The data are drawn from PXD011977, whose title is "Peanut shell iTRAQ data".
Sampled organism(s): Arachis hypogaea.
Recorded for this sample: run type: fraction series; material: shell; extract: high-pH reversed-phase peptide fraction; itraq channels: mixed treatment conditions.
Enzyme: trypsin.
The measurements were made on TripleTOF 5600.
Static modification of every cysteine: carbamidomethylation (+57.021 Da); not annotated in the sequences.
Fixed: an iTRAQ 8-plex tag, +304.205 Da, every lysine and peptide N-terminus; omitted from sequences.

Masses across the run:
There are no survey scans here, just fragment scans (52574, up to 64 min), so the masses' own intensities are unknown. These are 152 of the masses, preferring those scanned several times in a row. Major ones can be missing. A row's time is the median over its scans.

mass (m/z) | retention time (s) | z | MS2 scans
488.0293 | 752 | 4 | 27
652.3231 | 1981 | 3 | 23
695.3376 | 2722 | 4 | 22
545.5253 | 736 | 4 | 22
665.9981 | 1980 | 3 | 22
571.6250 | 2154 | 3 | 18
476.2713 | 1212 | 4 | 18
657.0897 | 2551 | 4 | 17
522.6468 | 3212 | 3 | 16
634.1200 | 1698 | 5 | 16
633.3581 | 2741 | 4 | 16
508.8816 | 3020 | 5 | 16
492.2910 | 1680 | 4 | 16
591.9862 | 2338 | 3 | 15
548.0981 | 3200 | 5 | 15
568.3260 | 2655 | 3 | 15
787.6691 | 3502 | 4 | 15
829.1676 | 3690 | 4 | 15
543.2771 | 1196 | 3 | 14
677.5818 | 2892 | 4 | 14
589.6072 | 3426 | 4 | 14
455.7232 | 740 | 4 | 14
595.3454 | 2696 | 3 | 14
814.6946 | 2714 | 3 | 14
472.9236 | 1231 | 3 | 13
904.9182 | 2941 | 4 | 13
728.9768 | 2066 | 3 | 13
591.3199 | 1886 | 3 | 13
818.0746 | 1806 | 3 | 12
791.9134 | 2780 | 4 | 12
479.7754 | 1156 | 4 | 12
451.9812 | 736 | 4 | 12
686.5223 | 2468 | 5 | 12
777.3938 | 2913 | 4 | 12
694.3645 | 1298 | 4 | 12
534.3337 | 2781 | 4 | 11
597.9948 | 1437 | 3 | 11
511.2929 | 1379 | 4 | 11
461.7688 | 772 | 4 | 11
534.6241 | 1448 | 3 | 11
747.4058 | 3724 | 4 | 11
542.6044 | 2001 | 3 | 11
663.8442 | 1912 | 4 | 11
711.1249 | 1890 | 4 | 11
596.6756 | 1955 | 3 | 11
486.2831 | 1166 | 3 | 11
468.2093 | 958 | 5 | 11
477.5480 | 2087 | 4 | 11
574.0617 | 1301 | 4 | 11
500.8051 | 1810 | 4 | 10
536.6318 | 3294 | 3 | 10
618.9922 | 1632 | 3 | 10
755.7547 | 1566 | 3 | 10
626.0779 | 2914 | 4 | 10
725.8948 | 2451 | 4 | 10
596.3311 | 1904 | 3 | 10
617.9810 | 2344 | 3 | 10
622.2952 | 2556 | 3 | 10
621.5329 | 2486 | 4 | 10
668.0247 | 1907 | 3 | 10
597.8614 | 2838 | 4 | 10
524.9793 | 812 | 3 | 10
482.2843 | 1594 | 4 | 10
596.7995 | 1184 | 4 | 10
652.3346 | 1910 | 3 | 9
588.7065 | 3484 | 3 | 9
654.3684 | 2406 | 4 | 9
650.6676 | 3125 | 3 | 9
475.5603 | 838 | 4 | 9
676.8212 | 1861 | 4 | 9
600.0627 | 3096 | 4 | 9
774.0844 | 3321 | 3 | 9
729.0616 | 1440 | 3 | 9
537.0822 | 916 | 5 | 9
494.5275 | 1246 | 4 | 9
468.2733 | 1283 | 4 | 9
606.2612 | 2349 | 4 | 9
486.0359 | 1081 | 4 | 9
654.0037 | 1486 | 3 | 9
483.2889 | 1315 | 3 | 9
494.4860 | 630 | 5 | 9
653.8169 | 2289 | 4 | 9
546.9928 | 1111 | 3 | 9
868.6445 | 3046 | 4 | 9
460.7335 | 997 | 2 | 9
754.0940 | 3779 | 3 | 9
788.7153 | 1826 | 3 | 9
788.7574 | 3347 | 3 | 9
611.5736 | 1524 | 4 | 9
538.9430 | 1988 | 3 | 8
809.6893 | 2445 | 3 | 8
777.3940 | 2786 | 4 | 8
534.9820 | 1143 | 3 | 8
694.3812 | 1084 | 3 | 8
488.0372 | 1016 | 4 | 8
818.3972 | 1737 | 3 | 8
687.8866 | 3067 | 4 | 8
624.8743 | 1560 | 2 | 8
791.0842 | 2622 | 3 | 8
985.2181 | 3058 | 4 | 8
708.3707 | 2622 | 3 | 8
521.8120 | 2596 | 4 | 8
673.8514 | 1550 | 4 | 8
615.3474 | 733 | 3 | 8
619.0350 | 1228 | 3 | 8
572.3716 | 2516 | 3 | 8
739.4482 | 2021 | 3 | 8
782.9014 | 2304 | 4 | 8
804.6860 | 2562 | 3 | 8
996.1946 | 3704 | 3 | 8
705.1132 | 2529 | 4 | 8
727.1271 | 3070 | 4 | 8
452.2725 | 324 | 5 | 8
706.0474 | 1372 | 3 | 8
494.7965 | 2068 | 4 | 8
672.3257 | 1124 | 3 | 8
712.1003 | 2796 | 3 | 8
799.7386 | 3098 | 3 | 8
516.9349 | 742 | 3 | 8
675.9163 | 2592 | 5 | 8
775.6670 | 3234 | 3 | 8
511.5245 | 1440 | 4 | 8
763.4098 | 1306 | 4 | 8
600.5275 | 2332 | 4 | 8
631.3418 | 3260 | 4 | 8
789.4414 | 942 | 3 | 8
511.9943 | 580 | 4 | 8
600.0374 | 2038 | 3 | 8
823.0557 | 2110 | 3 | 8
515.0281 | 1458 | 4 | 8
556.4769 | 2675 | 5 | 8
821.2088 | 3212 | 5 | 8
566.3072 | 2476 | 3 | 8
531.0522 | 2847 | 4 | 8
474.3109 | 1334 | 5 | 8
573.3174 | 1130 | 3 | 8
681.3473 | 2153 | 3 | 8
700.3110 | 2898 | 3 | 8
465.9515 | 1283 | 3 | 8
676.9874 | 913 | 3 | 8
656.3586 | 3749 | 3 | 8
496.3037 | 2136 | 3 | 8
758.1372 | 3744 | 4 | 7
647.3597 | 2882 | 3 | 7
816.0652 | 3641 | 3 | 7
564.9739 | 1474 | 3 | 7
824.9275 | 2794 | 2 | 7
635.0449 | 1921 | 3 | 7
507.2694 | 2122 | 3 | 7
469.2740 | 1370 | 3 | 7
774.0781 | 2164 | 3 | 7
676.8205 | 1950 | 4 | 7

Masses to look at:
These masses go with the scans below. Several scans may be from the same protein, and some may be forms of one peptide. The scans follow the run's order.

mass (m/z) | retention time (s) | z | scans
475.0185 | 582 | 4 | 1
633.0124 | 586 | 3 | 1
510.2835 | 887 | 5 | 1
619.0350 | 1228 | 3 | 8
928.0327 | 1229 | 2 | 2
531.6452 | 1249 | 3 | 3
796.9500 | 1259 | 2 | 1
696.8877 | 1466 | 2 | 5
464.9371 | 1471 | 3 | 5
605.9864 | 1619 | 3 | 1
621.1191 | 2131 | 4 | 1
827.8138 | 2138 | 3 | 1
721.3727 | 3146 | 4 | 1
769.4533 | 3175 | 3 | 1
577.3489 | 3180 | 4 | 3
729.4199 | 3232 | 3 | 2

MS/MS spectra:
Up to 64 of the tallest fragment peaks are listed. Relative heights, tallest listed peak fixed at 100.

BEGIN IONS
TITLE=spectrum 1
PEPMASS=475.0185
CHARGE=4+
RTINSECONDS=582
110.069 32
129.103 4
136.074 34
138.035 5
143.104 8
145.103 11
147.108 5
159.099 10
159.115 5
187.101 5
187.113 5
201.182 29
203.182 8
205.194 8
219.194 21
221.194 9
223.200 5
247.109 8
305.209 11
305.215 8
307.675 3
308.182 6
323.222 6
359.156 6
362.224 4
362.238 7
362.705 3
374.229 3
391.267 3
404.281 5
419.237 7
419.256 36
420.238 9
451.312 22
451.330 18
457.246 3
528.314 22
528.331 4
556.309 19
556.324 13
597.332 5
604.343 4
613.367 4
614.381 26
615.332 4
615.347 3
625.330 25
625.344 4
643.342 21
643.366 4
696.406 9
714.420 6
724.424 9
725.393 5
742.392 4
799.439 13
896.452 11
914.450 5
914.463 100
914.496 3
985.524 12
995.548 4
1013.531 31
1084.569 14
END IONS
Call: GGHSVGDVAAQYK
Estimated probability: 0.99
Protein: Mitochondrial outer membrane protein porin (Ahy_B05g079689, A0A444ZAL2)
Fragment annotation: [(110.069, "immonium H"), (136.074, "immonium Y"), (305.215, "cleaved tag"), (359.156, "internal SVGD"), (362.238, "b1"), (362.705, "b5-H2O 2+"), (391.267, "a2"), (419.256, "b2"), (451.312, "y1"), (528.314, "a3"), (556.309, "b3"), (614.381, "y2"), (615.347, "a4"), (625.330, "b4-H2O"), (643.342, "b4"), (799.439, "b6"), (896.452, "b7-H2O"), (914.463, "b7"), (1013.531, "b8"), (1084.569, "b9")]

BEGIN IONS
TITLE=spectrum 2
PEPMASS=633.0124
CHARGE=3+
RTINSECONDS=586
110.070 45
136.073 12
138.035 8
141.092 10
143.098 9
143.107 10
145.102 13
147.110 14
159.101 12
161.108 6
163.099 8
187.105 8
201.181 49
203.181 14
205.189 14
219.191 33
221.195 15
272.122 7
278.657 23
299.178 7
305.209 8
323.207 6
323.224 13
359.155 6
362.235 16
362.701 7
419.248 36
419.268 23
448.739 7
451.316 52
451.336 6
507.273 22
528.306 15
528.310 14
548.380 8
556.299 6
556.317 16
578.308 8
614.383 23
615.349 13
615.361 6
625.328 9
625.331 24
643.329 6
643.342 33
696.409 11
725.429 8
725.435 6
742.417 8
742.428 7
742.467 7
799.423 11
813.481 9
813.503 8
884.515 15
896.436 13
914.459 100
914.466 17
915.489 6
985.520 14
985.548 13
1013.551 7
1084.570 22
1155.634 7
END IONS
Same neutral mass as scan 1, at another charge and at about the same time. Shared peaks include that scan's b1, b3, b4, b7, b9, y1 and y2.
Call: GGHSVGDVAAQYK
Estimated probability: 0.99
Protein: Mitochondrial outer membrane protein porin (Ahy_B05g079689, A0A444ZAL2)
Fragment annotation: [(110.070, "immonium H"), (136.073, "immonium Y"), (278.657, "b3 2+"), (299.178, "y2-NH3 2+"), (359.155, "internal SVGD"), (362.235, "b1"), (362.701, "b5-H2O 2+"), (451.316, "y1"), (507.273, "b8 2+"), (556.317, "b3"), (578.308, "b10 2+"), (614.383, "y2"), (615.349, "a4"), (625.331, "b4-H2O"), (643.342, "b4"), (742.417, "b5"), (813.481, "y4"), (884.515, "y5"), (914.466, "b7"), (1084.570, "b9"), (1155.634, "y8")]

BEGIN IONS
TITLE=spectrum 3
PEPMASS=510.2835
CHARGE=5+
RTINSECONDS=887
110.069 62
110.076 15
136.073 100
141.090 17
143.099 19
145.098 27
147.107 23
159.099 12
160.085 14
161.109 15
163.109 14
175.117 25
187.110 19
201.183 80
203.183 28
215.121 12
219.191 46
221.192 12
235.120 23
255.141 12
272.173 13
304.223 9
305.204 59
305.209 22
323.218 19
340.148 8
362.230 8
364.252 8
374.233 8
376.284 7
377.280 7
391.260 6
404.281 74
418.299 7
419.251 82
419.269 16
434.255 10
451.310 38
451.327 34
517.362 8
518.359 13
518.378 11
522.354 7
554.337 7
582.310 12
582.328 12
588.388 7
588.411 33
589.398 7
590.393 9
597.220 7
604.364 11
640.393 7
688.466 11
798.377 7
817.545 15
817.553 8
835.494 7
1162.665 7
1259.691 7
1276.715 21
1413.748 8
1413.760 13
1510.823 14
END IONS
Call: NYQIDVPHNETDKLPR
Estimated probability: 0.99
Protein: Brix domain-containing protein (Ahy_A04g017414, A0A445DAW5)
Fragment annotation: [(110.069, "immonium H"), (136.073, "immonium Y"), (175.117, "y1"), (255.141, "y2-NH3"), (272.173, "y2"), (305.209, "cleaved tag"), (391.260, "a1"), (419.251, "b1"), (582.310, "b2"), (817.553, "y4"), (1162.665, "y7"), (1259.691, "y8-NH3"), (1276.715, "y8"), (1413.760, "y9"), (1510.823, "y10")]

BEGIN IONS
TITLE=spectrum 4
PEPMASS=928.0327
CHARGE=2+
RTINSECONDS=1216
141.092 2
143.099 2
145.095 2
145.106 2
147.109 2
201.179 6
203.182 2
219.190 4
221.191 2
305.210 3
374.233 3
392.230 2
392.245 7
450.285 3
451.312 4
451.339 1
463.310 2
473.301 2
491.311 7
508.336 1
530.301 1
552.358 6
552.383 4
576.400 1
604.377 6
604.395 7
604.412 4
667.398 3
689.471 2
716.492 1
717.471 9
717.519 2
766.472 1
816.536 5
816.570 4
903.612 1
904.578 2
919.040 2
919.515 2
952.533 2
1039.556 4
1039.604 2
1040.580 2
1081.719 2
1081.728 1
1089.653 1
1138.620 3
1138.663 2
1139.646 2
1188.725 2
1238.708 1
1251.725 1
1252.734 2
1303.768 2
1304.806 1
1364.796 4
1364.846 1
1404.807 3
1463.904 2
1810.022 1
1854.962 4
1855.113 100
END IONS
Call: SVLIVSGEVDTK
Estimated probability: 0.99
Protein: Mitochondrial outer membrane protein porin (Ahy_B05g079689, A0A444ZAL2)
Fragment annotation: [(392.245, "b1"), (451.312, "y1"), (463.310, "a2"), (473.301, "b2-H2O"), (491.311, "b2"), (552.358, "y2"), (576.400, "a3"), (604.395, "b3"), (667.398, "y3"), (717.471, "b4"), (766.472, "y4"), (816.536, "b5"), (919.040, "precursor-H2O 2+"), (952.533, "y6"), (1039.556, "y7"), (1089.653, "b8"), (1138.620, "y8"), (1188.725, "b9"), (1251.725, "y9"), (1364.796, "y10"), (1404.807, "b11"), (1855.113, "precursor")]

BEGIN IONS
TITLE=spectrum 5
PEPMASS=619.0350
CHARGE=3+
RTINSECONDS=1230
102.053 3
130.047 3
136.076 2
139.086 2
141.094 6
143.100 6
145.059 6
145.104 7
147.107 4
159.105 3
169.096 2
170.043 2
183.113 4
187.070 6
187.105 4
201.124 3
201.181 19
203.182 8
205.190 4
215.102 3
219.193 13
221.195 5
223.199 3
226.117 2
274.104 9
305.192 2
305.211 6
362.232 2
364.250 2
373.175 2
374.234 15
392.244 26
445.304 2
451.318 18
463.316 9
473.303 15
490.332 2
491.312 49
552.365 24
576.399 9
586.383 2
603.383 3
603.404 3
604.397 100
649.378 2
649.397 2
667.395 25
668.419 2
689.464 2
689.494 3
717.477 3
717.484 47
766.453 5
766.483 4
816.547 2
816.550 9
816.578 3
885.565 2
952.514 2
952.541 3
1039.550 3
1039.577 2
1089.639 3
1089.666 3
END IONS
The same neutral mass as scan 4, in a different charge state and at about the same time. Recurring here: that scan's b4, b5, b8, y1, y2, y3, y6 and y7.
Call: SVLIVSGEVDTK
Estimated probability: 0.99
Protein: Mitochondrial outer membrane protein porin (Ahy_B05g079689, A0A444ZAL2)
Fragment annotation: [(102.053, "immonium E"), (145.059, "internal SG"), (187.070, "internal GE"), (215.102, "internal VD"), (274.104, "internal SGE"), (305.211, "cleaved tag"), (364.250, "a1"), (392.244, "b1"), (451.318, "y1"), (463.316, "a2"), (473.303, "b2-H2O"), (491.312, "b2"), (552.365, "y2"), (576.399, "a3"), (586.383, "b3-H2O"), (604.397, "b3"), (649.378, "y3-H2O"), (667.395, "y3"), (717.484, "b4"), (766.453, "y4"), (816.550, "b5"), (885.565, "b6-H2O"), (952.514, "y6"), (1039.550, "y7"), (1089.639, "b8")]

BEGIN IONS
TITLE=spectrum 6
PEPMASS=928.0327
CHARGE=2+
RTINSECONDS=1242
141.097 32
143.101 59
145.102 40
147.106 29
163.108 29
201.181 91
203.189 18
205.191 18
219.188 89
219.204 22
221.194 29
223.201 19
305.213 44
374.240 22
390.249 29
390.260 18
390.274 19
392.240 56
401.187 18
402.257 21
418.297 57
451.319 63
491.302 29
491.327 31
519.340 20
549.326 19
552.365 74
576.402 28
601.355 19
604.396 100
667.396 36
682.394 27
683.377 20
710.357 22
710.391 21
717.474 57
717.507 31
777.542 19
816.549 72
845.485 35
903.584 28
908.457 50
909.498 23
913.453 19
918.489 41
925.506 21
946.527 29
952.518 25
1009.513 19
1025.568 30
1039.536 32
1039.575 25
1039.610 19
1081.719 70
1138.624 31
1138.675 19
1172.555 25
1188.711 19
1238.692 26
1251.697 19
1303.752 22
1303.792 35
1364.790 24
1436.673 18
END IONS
Same precursor as scan 4 and at about the same time. Shared peaks include that scan's b9, y1, y2, y3, y6, y7, y8 and y10.
Call: SVLIVSGEVDTK
Estimated probability: 0.99
Protein: Mitochondrial outer membrane protein porin (Ahy_B05g079689, A0A444ZAL2)
Fragment annotation: [(305.213, "cleaved tag"), (392.240, "b1"), (451.319, "y1"), (552.365, "y2"), (576.402, "a3"), (604.396, "b3"), (667.396, "y3"), (717.474, "b4"), (816.549, "b5"), (903.584, "b6"), (952.518, "y6"), (1039.575, "y7"), (1138.624, "y8"), (1188.711, "b9"), (1251.697, "y9"), (1303.752, "b10"), (1364.790, "y10")]

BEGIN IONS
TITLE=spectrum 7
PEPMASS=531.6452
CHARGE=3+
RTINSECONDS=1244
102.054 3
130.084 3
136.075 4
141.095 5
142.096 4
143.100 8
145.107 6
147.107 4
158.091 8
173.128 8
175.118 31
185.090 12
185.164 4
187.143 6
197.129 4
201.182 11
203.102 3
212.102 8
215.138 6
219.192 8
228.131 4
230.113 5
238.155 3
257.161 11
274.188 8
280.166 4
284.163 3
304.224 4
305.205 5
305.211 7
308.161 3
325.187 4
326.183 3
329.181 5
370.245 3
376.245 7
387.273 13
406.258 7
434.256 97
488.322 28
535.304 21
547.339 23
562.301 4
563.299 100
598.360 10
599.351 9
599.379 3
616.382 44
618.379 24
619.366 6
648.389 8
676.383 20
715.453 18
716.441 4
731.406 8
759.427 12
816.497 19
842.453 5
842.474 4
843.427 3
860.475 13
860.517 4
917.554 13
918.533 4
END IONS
Call: EEITTVQTIVR
Estimated probability: 0.99
Protein: Amine oxidase (Ahy_A01g000871, A0A445ELD2)
Fragment annotation: [(158.091, "y1-NH3"), (175.118, "y1"), (187.143, "internal IT-CO"), (197.129, "internal IT-H2O"), (203.102, "internal TT"), (212.102, "internal QT-H2O"), (215.138, "internal IT"), (230.113, "internal QT"), (257.161, "y2-NH3"), (274.188, "y2"), (305.211, "cleaved tag"), (329.181, "internal TVQ"), (370.245, "y3-NH3"), (387.273, "y3"), (406.258, "a1"), (434.256, "b1"), (488.322, "y4"), (535.304, "a2"), (563.299, "b2"), (598.360, "y5-H2O"), (599.351, "y5-NH3"), (616.382, "y5"), (648.389, "a3"), (676.383, "b3"), (715.453, "y6"), (759.427, "b4-H2O"), (816.497, "y7"), (860.475, "b5-H2O"), (917.554, "y8")]

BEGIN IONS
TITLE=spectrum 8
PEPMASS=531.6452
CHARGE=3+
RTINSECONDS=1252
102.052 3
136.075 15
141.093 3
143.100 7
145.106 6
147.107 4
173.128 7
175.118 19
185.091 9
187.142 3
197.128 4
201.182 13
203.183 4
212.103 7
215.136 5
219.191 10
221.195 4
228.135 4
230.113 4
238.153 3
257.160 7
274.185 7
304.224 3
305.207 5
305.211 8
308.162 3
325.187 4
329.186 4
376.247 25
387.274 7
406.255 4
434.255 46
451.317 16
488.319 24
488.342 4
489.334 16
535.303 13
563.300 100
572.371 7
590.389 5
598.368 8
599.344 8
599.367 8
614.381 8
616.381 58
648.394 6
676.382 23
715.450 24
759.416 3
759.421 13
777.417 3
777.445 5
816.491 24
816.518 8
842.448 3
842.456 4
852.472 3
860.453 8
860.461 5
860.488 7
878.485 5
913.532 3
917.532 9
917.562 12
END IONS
The same precursor as scan 7 and at about the same time. The peaks in common include that scan's b3, y1, y2, y3, y4, y5, y6 and y7.
Call: EEITTVQTIVR
Estimated probability: 0.99
Protein: Amine oxidase (Ahy_A01g000871, A0A445ELD2)
Fragment annotation: [(175.118, "y1"), (212.103, "internal QT-H2O"), (228.135, "internal VQ"), (230.113, "internal QT"), (257.160, "y2-NH3"), (274.185, "y2"), (305.211, "cleaved tag"), (387.274, "y3"), (406.255, "a1"), (434.255, "b1"), (488.319, "y4"), (535.303, "a2"), (563.300, "b2"), (598.368, "y5-H2O"), (599.344, "y5-NH3"), (616.381, "y5"), (648.394, "a3"), (676.382, "b3"), (715.450, "y6"), (759.421, "b4-H2O"), (777.417, "b4"), (816.491, "y7"), (860.461, "b5-H2O"), (878.485, "b5"), (917.532, "y8")]

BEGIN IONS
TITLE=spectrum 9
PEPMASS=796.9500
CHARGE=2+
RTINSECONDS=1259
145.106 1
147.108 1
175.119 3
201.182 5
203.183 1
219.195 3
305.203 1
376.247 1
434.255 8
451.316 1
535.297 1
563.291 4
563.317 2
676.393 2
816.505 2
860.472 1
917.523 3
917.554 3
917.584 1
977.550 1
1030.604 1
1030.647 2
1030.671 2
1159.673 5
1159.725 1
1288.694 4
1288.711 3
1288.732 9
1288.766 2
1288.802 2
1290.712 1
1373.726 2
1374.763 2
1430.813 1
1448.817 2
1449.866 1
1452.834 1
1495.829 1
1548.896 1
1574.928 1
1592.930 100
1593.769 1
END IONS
Same neutral mass as scan 7, in a different charge state and at about the same time. Recurring here: scan 7's b1, b2, b3, y1, y7 and y8.
Call: EEITTVQTIVR
Estimated probability: 0.99
Protein: Amine oxidase (Ahy_A01g000871, A0A445ELD2)
Fragment annotation: [(175.119, "y1"), (434.255, "b1"), (535.297, "a2"), (563.291, "b2"), (676.393, "b3"), (816.505, "y7"), (860.472, "b5-H2O"), (917.554, "y8"), (977.550, "b6"), (1159.673, "y10"), (1592.930, "precursor")]

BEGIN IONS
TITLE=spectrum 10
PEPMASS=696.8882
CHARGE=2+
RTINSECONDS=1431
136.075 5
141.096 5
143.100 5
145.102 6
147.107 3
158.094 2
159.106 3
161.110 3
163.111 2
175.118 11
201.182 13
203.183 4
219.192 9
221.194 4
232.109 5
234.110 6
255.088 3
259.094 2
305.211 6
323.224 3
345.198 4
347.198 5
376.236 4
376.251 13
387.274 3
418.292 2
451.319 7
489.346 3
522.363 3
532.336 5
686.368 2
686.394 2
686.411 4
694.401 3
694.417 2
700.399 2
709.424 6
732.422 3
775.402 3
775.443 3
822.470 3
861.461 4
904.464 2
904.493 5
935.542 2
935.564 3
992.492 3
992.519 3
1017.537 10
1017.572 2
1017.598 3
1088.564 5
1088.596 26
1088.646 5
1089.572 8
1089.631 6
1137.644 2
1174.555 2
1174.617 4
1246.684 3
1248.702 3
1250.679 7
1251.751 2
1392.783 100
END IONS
Call: ALENEMLLR
Estimated probability: 0.99
Protein: Sucrose synthase (Ahy_B06g080596, A0A444YIE4)
Fragment annotation: [(158.094, "y1-NH3"), (175.118, "y1"), (305.211, "cleaved tag"), (376.251, "b1"), (532.336, "y4"), (732.422, "b4"), (775.402, "y6"), (861.461, "b5"), (904.464, "y7"), (992.492, "b6"), (1017.537, "y8"), (1088.564, "b7-NH3"), (1392.783, "precursor")]

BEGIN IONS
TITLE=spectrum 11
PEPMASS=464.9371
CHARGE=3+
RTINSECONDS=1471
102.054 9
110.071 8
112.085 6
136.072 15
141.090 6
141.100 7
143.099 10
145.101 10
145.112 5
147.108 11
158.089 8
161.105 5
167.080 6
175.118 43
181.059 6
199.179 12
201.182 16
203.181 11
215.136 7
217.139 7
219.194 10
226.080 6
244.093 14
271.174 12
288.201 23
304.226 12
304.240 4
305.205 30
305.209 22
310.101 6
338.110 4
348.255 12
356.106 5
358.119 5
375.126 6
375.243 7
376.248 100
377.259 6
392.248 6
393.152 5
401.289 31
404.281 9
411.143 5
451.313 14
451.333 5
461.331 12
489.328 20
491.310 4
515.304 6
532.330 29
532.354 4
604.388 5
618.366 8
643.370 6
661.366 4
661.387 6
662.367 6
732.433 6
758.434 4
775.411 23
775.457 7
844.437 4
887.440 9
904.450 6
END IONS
The same neutral mass as scan 10, in a different charge state. Recurring here: that scan's b1, y1, y4, y6 and y7.
Call: ALENEMLLR
Estimated probability: 0.99
Protein: Sucrose synthase (Ahy_B06g080596, A0A444YIE4)
Fragment annotation: [(102.054, "immonium E"), (112.085, "immonium R-NH3"), (158.089, "y1-NH3"), (175.118, "y1"), (226.080, "internal EN-H2O"), (244.093, "internal EN"), (271.174, "y2-NH3"), (288.201, "y2"), (305.209, "cleaved tag"), (348.255, "a1"), (376.248, "b1"), (401.289, "y3"), (461.331, "a2"), (489.328, "b2"), (515.304, "y4-NH3"), (532.330, "y4"), (618.366, "b3"), (661.366, "y5"), (775.411, "y6"), (844.437, "b5-NH3"), (904.450, "y7")]

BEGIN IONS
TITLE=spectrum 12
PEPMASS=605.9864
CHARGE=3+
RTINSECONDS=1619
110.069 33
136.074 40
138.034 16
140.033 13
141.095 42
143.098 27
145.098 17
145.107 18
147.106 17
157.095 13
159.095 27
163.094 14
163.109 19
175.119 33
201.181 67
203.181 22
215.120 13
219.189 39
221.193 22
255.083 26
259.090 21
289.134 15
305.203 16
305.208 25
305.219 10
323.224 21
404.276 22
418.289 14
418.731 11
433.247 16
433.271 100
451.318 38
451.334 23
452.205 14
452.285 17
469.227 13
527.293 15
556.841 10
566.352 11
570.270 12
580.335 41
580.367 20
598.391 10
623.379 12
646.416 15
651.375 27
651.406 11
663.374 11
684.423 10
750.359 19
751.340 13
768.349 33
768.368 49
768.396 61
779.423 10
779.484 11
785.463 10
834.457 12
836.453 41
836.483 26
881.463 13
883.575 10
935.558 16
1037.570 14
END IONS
Call: QFAQGVIPTTYMR
Estimated probability: 0.99
Protein: Polyribonucleotide nucleotidyltransferase 2, mitochondrial (Ahy_A05g023460, A0A445D3J6)
Fragment annotation: [(136.074, "immonium Y"), (175.119, "y1"), (289.134, "y2-NH3"), (433.271, "b1"), (469.227, "y3"), (570.270, "y4"), (580.335, "b2"), (623.379, "a3"), (651.375, "b3"), (750.359, "y6-H2O"), (751.340, "y6-NH3"), (768.368, "y6"), (779.423, "b4"), (836.453, "b5"), (881.463, "y7")]

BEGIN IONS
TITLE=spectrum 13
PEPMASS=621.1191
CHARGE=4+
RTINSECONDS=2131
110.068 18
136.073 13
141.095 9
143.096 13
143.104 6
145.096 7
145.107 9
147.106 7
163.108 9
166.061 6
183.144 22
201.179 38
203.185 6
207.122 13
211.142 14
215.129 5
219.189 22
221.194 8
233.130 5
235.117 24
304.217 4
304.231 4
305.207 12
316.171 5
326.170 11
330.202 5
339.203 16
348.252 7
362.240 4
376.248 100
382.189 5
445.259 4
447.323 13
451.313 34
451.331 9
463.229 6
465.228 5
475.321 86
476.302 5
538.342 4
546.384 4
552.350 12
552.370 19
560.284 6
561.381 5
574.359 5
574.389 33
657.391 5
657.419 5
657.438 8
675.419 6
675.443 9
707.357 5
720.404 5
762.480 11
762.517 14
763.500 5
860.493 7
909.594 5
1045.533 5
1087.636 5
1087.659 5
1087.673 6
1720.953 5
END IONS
Call: AVVTPLQFPHPLDPLTK
Estimated probability: 0.99
Protein: Amine oxidase (Ahy_A01g000871, A0A445ELD2)
Fragment annotation: [(110.068, "immonium H"), (326.170, "internal PLD"), (339.203, "internal PLQ"), (348.252, "a1"), (376.248, "b1"), (382.189, "internal FPH"), (445.259, "internal PHPL"), (447.323, "a2"), (451.313, "y1"), (463.229, "internal HPLD"), (475.321, "b2"), (546.384, "a3"), (552.370, "y2"), (560.284, "internal PHPLD"), (574.389, "b3"), (657.419, "b4-H2O"), (675.443, "b4"), (762.517, "y4"), (860.493, "b13 2+"), (1087.673, "y7")]

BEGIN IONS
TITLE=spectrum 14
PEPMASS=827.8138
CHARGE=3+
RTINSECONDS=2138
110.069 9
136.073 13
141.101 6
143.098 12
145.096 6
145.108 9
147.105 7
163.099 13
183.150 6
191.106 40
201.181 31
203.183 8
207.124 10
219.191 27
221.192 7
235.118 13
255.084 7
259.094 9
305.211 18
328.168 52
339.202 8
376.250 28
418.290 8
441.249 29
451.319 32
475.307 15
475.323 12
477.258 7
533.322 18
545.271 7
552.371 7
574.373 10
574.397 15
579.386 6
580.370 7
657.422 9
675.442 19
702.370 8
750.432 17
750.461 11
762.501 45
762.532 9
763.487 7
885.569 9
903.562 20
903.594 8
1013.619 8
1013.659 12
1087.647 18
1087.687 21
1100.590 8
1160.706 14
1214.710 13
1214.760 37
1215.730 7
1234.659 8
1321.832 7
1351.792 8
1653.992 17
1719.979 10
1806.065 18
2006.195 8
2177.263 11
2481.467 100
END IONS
Same neutral mass as scan 13, in a different charge state and at about the same time. Recurring here: that scan's b1, b2, b3, b4, y1, y2 and y4.
Call: AVVTPLQFPHPLDPLTK
Estimated probability: 0.99
Protein: Amine oxidase (Ahy_A01g000871, A0A445ELD2)
Fragment annotation: [(110.069, "immonium H"), (305.211, "cleaved tag"), (339.202, "internal PLQ"), (376.250, "b1"), (451.319, "y1"), (475.323, "b2"), (552.371, "y2"), (574.397, "b3"), (657.422, "b4-H2O"), (675.442, "b4"), (762.501, "y4"), (885.569, "b6"), (1013.619, "b7"), (1087.647, "y7"), (1160.706, "b8"), (1719.979, "b13"), (2481.467, "precursor")]

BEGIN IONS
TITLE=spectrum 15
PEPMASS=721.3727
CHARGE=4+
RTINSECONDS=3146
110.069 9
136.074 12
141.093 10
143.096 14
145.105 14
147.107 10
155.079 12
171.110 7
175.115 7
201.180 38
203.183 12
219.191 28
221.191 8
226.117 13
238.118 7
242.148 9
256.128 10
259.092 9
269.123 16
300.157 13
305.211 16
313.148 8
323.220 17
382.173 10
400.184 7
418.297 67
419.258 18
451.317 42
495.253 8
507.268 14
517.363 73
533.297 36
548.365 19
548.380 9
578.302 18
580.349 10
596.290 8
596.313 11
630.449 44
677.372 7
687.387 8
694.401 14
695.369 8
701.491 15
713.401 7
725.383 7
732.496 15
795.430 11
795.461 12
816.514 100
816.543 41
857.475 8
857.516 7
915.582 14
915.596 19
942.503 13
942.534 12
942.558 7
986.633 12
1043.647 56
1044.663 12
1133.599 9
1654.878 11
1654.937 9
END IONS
Call: NNPQVLGMNHIQVFEAVVNELGR
Estimated probability: 0.90
Protein: Glycoside hydrolase family 5 domain-containing protein (Ahy_A02g005385, A0A445E6U9)
Fragment annotation: [(110.069, "immonium H"), (175.115, "y1"), (305.211, "cleaved tag"), (419.258, "b1"), (533.297, "b2"), (687.387, "y6"), (857.475, "b5"), (1133.599, "y10")]
Probably co-isolated: LVIADVAGLAPGTGSLTVFTNEK [z=4] - y1 451.317, b2 517.363, b3 630.449, y3 694.401, b4 701.491, b5 816.514, b6 915.582, b8 1043.647

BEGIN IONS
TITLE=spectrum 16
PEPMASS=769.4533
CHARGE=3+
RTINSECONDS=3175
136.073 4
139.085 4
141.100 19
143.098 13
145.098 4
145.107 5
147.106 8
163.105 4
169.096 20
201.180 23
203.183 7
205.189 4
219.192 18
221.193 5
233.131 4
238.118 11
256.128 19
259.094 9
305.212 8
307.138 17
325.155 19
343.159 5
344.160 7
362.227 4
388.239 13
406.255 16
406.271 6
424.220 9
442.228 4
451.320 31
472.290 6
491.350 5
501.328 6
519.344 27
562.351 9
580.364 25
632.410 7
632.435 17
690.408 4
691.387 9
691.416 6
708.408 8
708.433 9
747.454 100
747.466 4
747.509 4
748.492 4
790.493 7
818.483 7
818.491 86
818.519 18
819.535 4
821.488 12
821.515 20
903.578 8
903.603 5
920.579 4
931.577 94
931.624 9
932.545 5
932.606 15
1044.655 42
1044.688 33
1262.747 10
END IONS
Call: TLLDALLPASSVLQEK
Estimated probability: 0.99
Protein: DhaL domain-containing protein (Ahy_B05g075609, A0A444Z1J4)
Fragment annotation: [(169.096, "internal PA"), (238.118, "internal PAS-H2O"), (256.128, "internal PAS"), (305.212, "cleaved tag"), (343.159, "internal PASS"), (406.255, "b1"), (442.228, "internal PASSV"), (451.320, "y1"), (491.350, "a2"), (501.328, "b2-H2O"), (519.344, "b2"), (562.351, "y2-H2O"), (580.364, "y2"), (632.435, "b3"), (690.408, "y3-H2O"), (691.387, "y3-NH3"), (708.408, "y3"), (747.454, "b4"), (790.493, "a5"), (818.491, "b5"), (821.515, "y4"), (903.578, "a6"), (920.579, "y5"), (931.577, "b6"), (1044.655, "b7"), (1262.747, "y9")]

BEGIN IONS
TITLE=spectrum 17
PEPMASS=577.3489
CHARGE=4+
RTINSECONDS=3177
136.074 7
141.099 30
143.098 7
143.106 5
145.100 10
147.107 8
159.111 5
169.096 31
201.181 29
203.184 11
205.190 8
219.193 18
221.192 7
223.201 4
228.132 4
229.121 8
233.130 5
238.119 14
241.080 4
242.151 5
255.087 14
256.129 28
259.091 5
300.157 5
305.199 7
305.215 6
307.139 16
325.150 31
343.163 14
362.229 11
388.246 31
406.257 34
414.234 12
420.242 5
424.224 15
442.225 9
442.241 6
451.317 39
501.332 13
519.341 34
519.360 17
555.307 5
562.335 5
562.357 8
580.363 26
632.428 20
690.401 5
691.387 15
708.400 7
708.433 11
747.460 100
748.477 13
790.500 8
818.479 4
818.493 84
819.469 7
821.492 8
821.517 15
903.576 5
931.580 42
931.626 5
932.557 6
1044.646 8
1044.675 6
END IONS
Same neutral mass as scan 16, at another charge and at about the same time. The peaks in common include that scan's b2, b3, b4, b5, b6, b7, y1 and y2.
Call: TLLDALLPASSVLQEK
Estimated probability: 0.99
Protein: DhaL domain-containing protein (Ahy_B05g075609, A0A444Z1J4)
Fragment annotation: [(169.096, "internal PA"), (229.121, "internal LD"), (238.119, "internal PAS-H2O"), (242.151, "internal LQ"), (256.129, "internal PAS"), (300.157, "internal LDA"), (305.215, "cleaved tag"), (343.163, "internal PASS"), (406.257, "b1"), (451.317, "y1"), (501.332, "b2-H2O"), (519.341, "b2"), (562.357, "y2-H2O"), (580.363, "y2"), (632.428, "b3"), (690.401, "y3-H2O"), (691.387, "y3-NH3"), (708.433, "y3"), (747.460, "b4"), (790.500, "a5"), (818.493, "b5"), (821.492, "y4"), (931.580, "b6"), (1044.675, "b7")]

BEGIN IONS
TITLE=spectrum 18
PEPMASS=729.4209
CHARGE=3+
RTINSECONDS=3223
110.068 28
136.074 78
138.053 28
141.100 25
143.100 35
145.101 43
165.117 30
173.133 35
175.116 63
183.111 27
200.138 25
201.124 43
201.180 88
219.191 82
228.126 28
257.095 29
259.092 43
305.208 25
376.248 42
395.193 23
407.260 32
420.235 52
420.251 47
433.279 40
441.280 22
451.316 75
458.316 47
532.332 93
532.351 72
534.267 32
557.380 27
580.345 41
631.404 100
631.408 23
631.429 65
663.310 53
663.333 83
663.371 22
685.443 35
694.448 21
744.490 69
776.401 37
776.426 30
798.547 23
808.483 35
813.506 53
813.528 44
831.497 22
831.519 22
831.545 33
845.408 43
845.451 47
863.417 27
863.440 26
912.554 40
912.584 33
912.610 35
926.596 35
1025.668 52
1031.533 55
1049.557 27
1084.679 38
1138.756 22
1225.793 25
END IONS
Call: AGVVLSLASIYDLEK
Estimated probability: 0.99
Protein: Amine oxidase (Ahy_A01g000871, A0A445ELD2)
Fragment annotation: [(136.074, "immonium Y"), (376.248, "b1"), (451.316, "y1"), (532.332, "b3"), (631.408, "b4"), (744.490, "b5"), (808.483, "y4"), (813.506, "b6-H2O"), (831.519, "b6"), (926.596, "b7-H2O"), (1084.679, "b9-H2O")]

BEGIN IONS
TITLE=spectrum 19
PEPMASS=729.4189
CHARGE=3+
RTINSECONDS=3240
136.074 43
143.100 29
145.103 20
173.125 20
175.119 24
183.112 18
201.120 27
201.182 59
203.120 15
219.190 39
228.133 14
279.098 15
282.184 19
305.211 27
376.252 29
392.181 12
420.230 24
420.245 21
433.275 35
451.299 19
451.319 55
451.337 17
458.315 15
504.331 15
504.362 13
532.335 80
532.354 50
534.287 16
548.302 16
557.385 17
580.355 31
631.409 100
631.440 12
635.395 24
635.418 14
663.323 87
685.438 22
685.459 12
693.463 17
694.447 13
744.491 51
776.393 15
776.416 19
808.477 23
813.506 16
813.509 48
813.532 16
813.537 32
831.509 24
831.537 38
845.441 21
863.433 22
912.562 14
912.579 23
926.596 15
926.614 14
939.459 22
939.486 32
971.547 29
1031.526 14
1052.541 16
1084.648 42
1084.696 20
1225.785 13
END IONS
Same precursor as scan 18 and at about the same time. Recurring here: scan 18's b1, b3, b4, b5, b6, y1 and y4.
Call: AGVVLSLASIYDLEK
Estimated probability: 0.99
Protein: Amine oxidase (Ahy_A01g000871, A0A445ELD2)
Fragment annotation: [(136.074, "immonium Y"), (376.252, "b1"), (392.181, "internal IYD"), (433.275, "b2"), (451.319, "y1"), (532.335, "b3"), (580.355, "y2"), (631.409, "b4"), (744.491, "b5"), (808.477, "y4"), (813.509, "b6-H2O"), (831.537, "b6"), (926.596, "b7-H2O"), (971.547, "y5"), (1084.648, "b9-H2O")]

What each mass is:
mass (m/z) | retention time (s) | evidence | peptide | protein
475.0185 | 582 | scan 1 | GGHSVGDVAAQYK | Mitochondrial outer membrane protein porin (A0A444ZAL2)
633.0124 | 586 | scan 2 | GGHSVGDVAAQYK | Mitochondrial outer membrane protein porin (A0A444ZAL2)
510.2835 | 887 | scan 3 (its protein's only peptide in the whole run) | NYQIDVPHNETDKLPR | Brix domain-containing protein (A0A445DAW5) (rests on one peptide)
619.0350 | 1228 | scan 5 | SVLIVSGEVDTK | Mitochondrial outer membrane protein porin (A0A444ZAL2)
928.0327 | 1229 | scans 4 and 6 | SVLIVSGEVDTK | Mitochondrial outer membrane protein porin (A0A444ZAL2)
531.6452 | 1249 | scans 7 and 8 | EEITTVQTIVR | Amine oxidase (A0A445ELD2)
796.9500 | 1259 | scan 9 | EEITTVQTIVR | Amine oxidase (A0A445ELD2)
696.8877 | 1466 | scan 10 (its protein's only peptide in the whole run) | ALENEMLLR | Sucrose synthase (A0A444YIE4) (rests on one peptide)
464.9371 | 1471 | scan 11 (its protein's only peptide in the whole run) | ALENEMLLR | Sucrose synthase (A0A444YIE4) (rests on one peptide)
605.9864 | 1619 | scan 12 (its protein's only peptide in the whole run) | QFAQGVIPTTYMR | Polyribonucleotide nucleotidyltransferase 2, mitochondrial (A0A445D3J6) (rests on one peptide)
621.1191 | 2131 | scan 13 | AVVTPLQFPHPLDPLTK | Amine oxidase (A0A445ELD2)
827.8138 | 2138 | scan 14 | AVVTPLQFPHPLDPLTK | Amine oxidase (A0A445ELD2)
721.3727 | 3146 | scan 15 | NNPQVLGMNHIQVFEAVVNELGR | Glycoside hydrolase family 5 domain-containing protein (A0A445E6U9)
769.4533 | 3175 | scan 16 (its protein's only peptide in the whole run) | TLLDALLPASSVLQEK | DhaL domain-containing protein (A0A444Z1J4) (rests on one peptide)
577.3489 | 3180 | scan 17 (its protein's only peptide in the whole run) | TLLDALLPASSVLQEK | DhaL domain-containing protein (A0A444Z1J4) (rests on one peptide)
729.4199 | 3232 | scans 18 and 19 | AGVVLSLASIYDLEK | Amine oxidase (A0A445ELD2)

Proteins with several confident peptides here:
- Scans 1, 2, 4, 5 and 6: 2 peptides of Mitochondrial outer membrane protein porin (Ahy_B05g079689, A0A444ZAL2). These scans cover residues 87-99 and 287-298 of its 314 residues.
- Scans 7, 8, 9, 13, 14, 18 and 19: 3 peptides of Amine oxidase (Ahy_A01g000871, A0A445ELD2). These scans cover residues 24-51 and 279-293 of its 675 residues.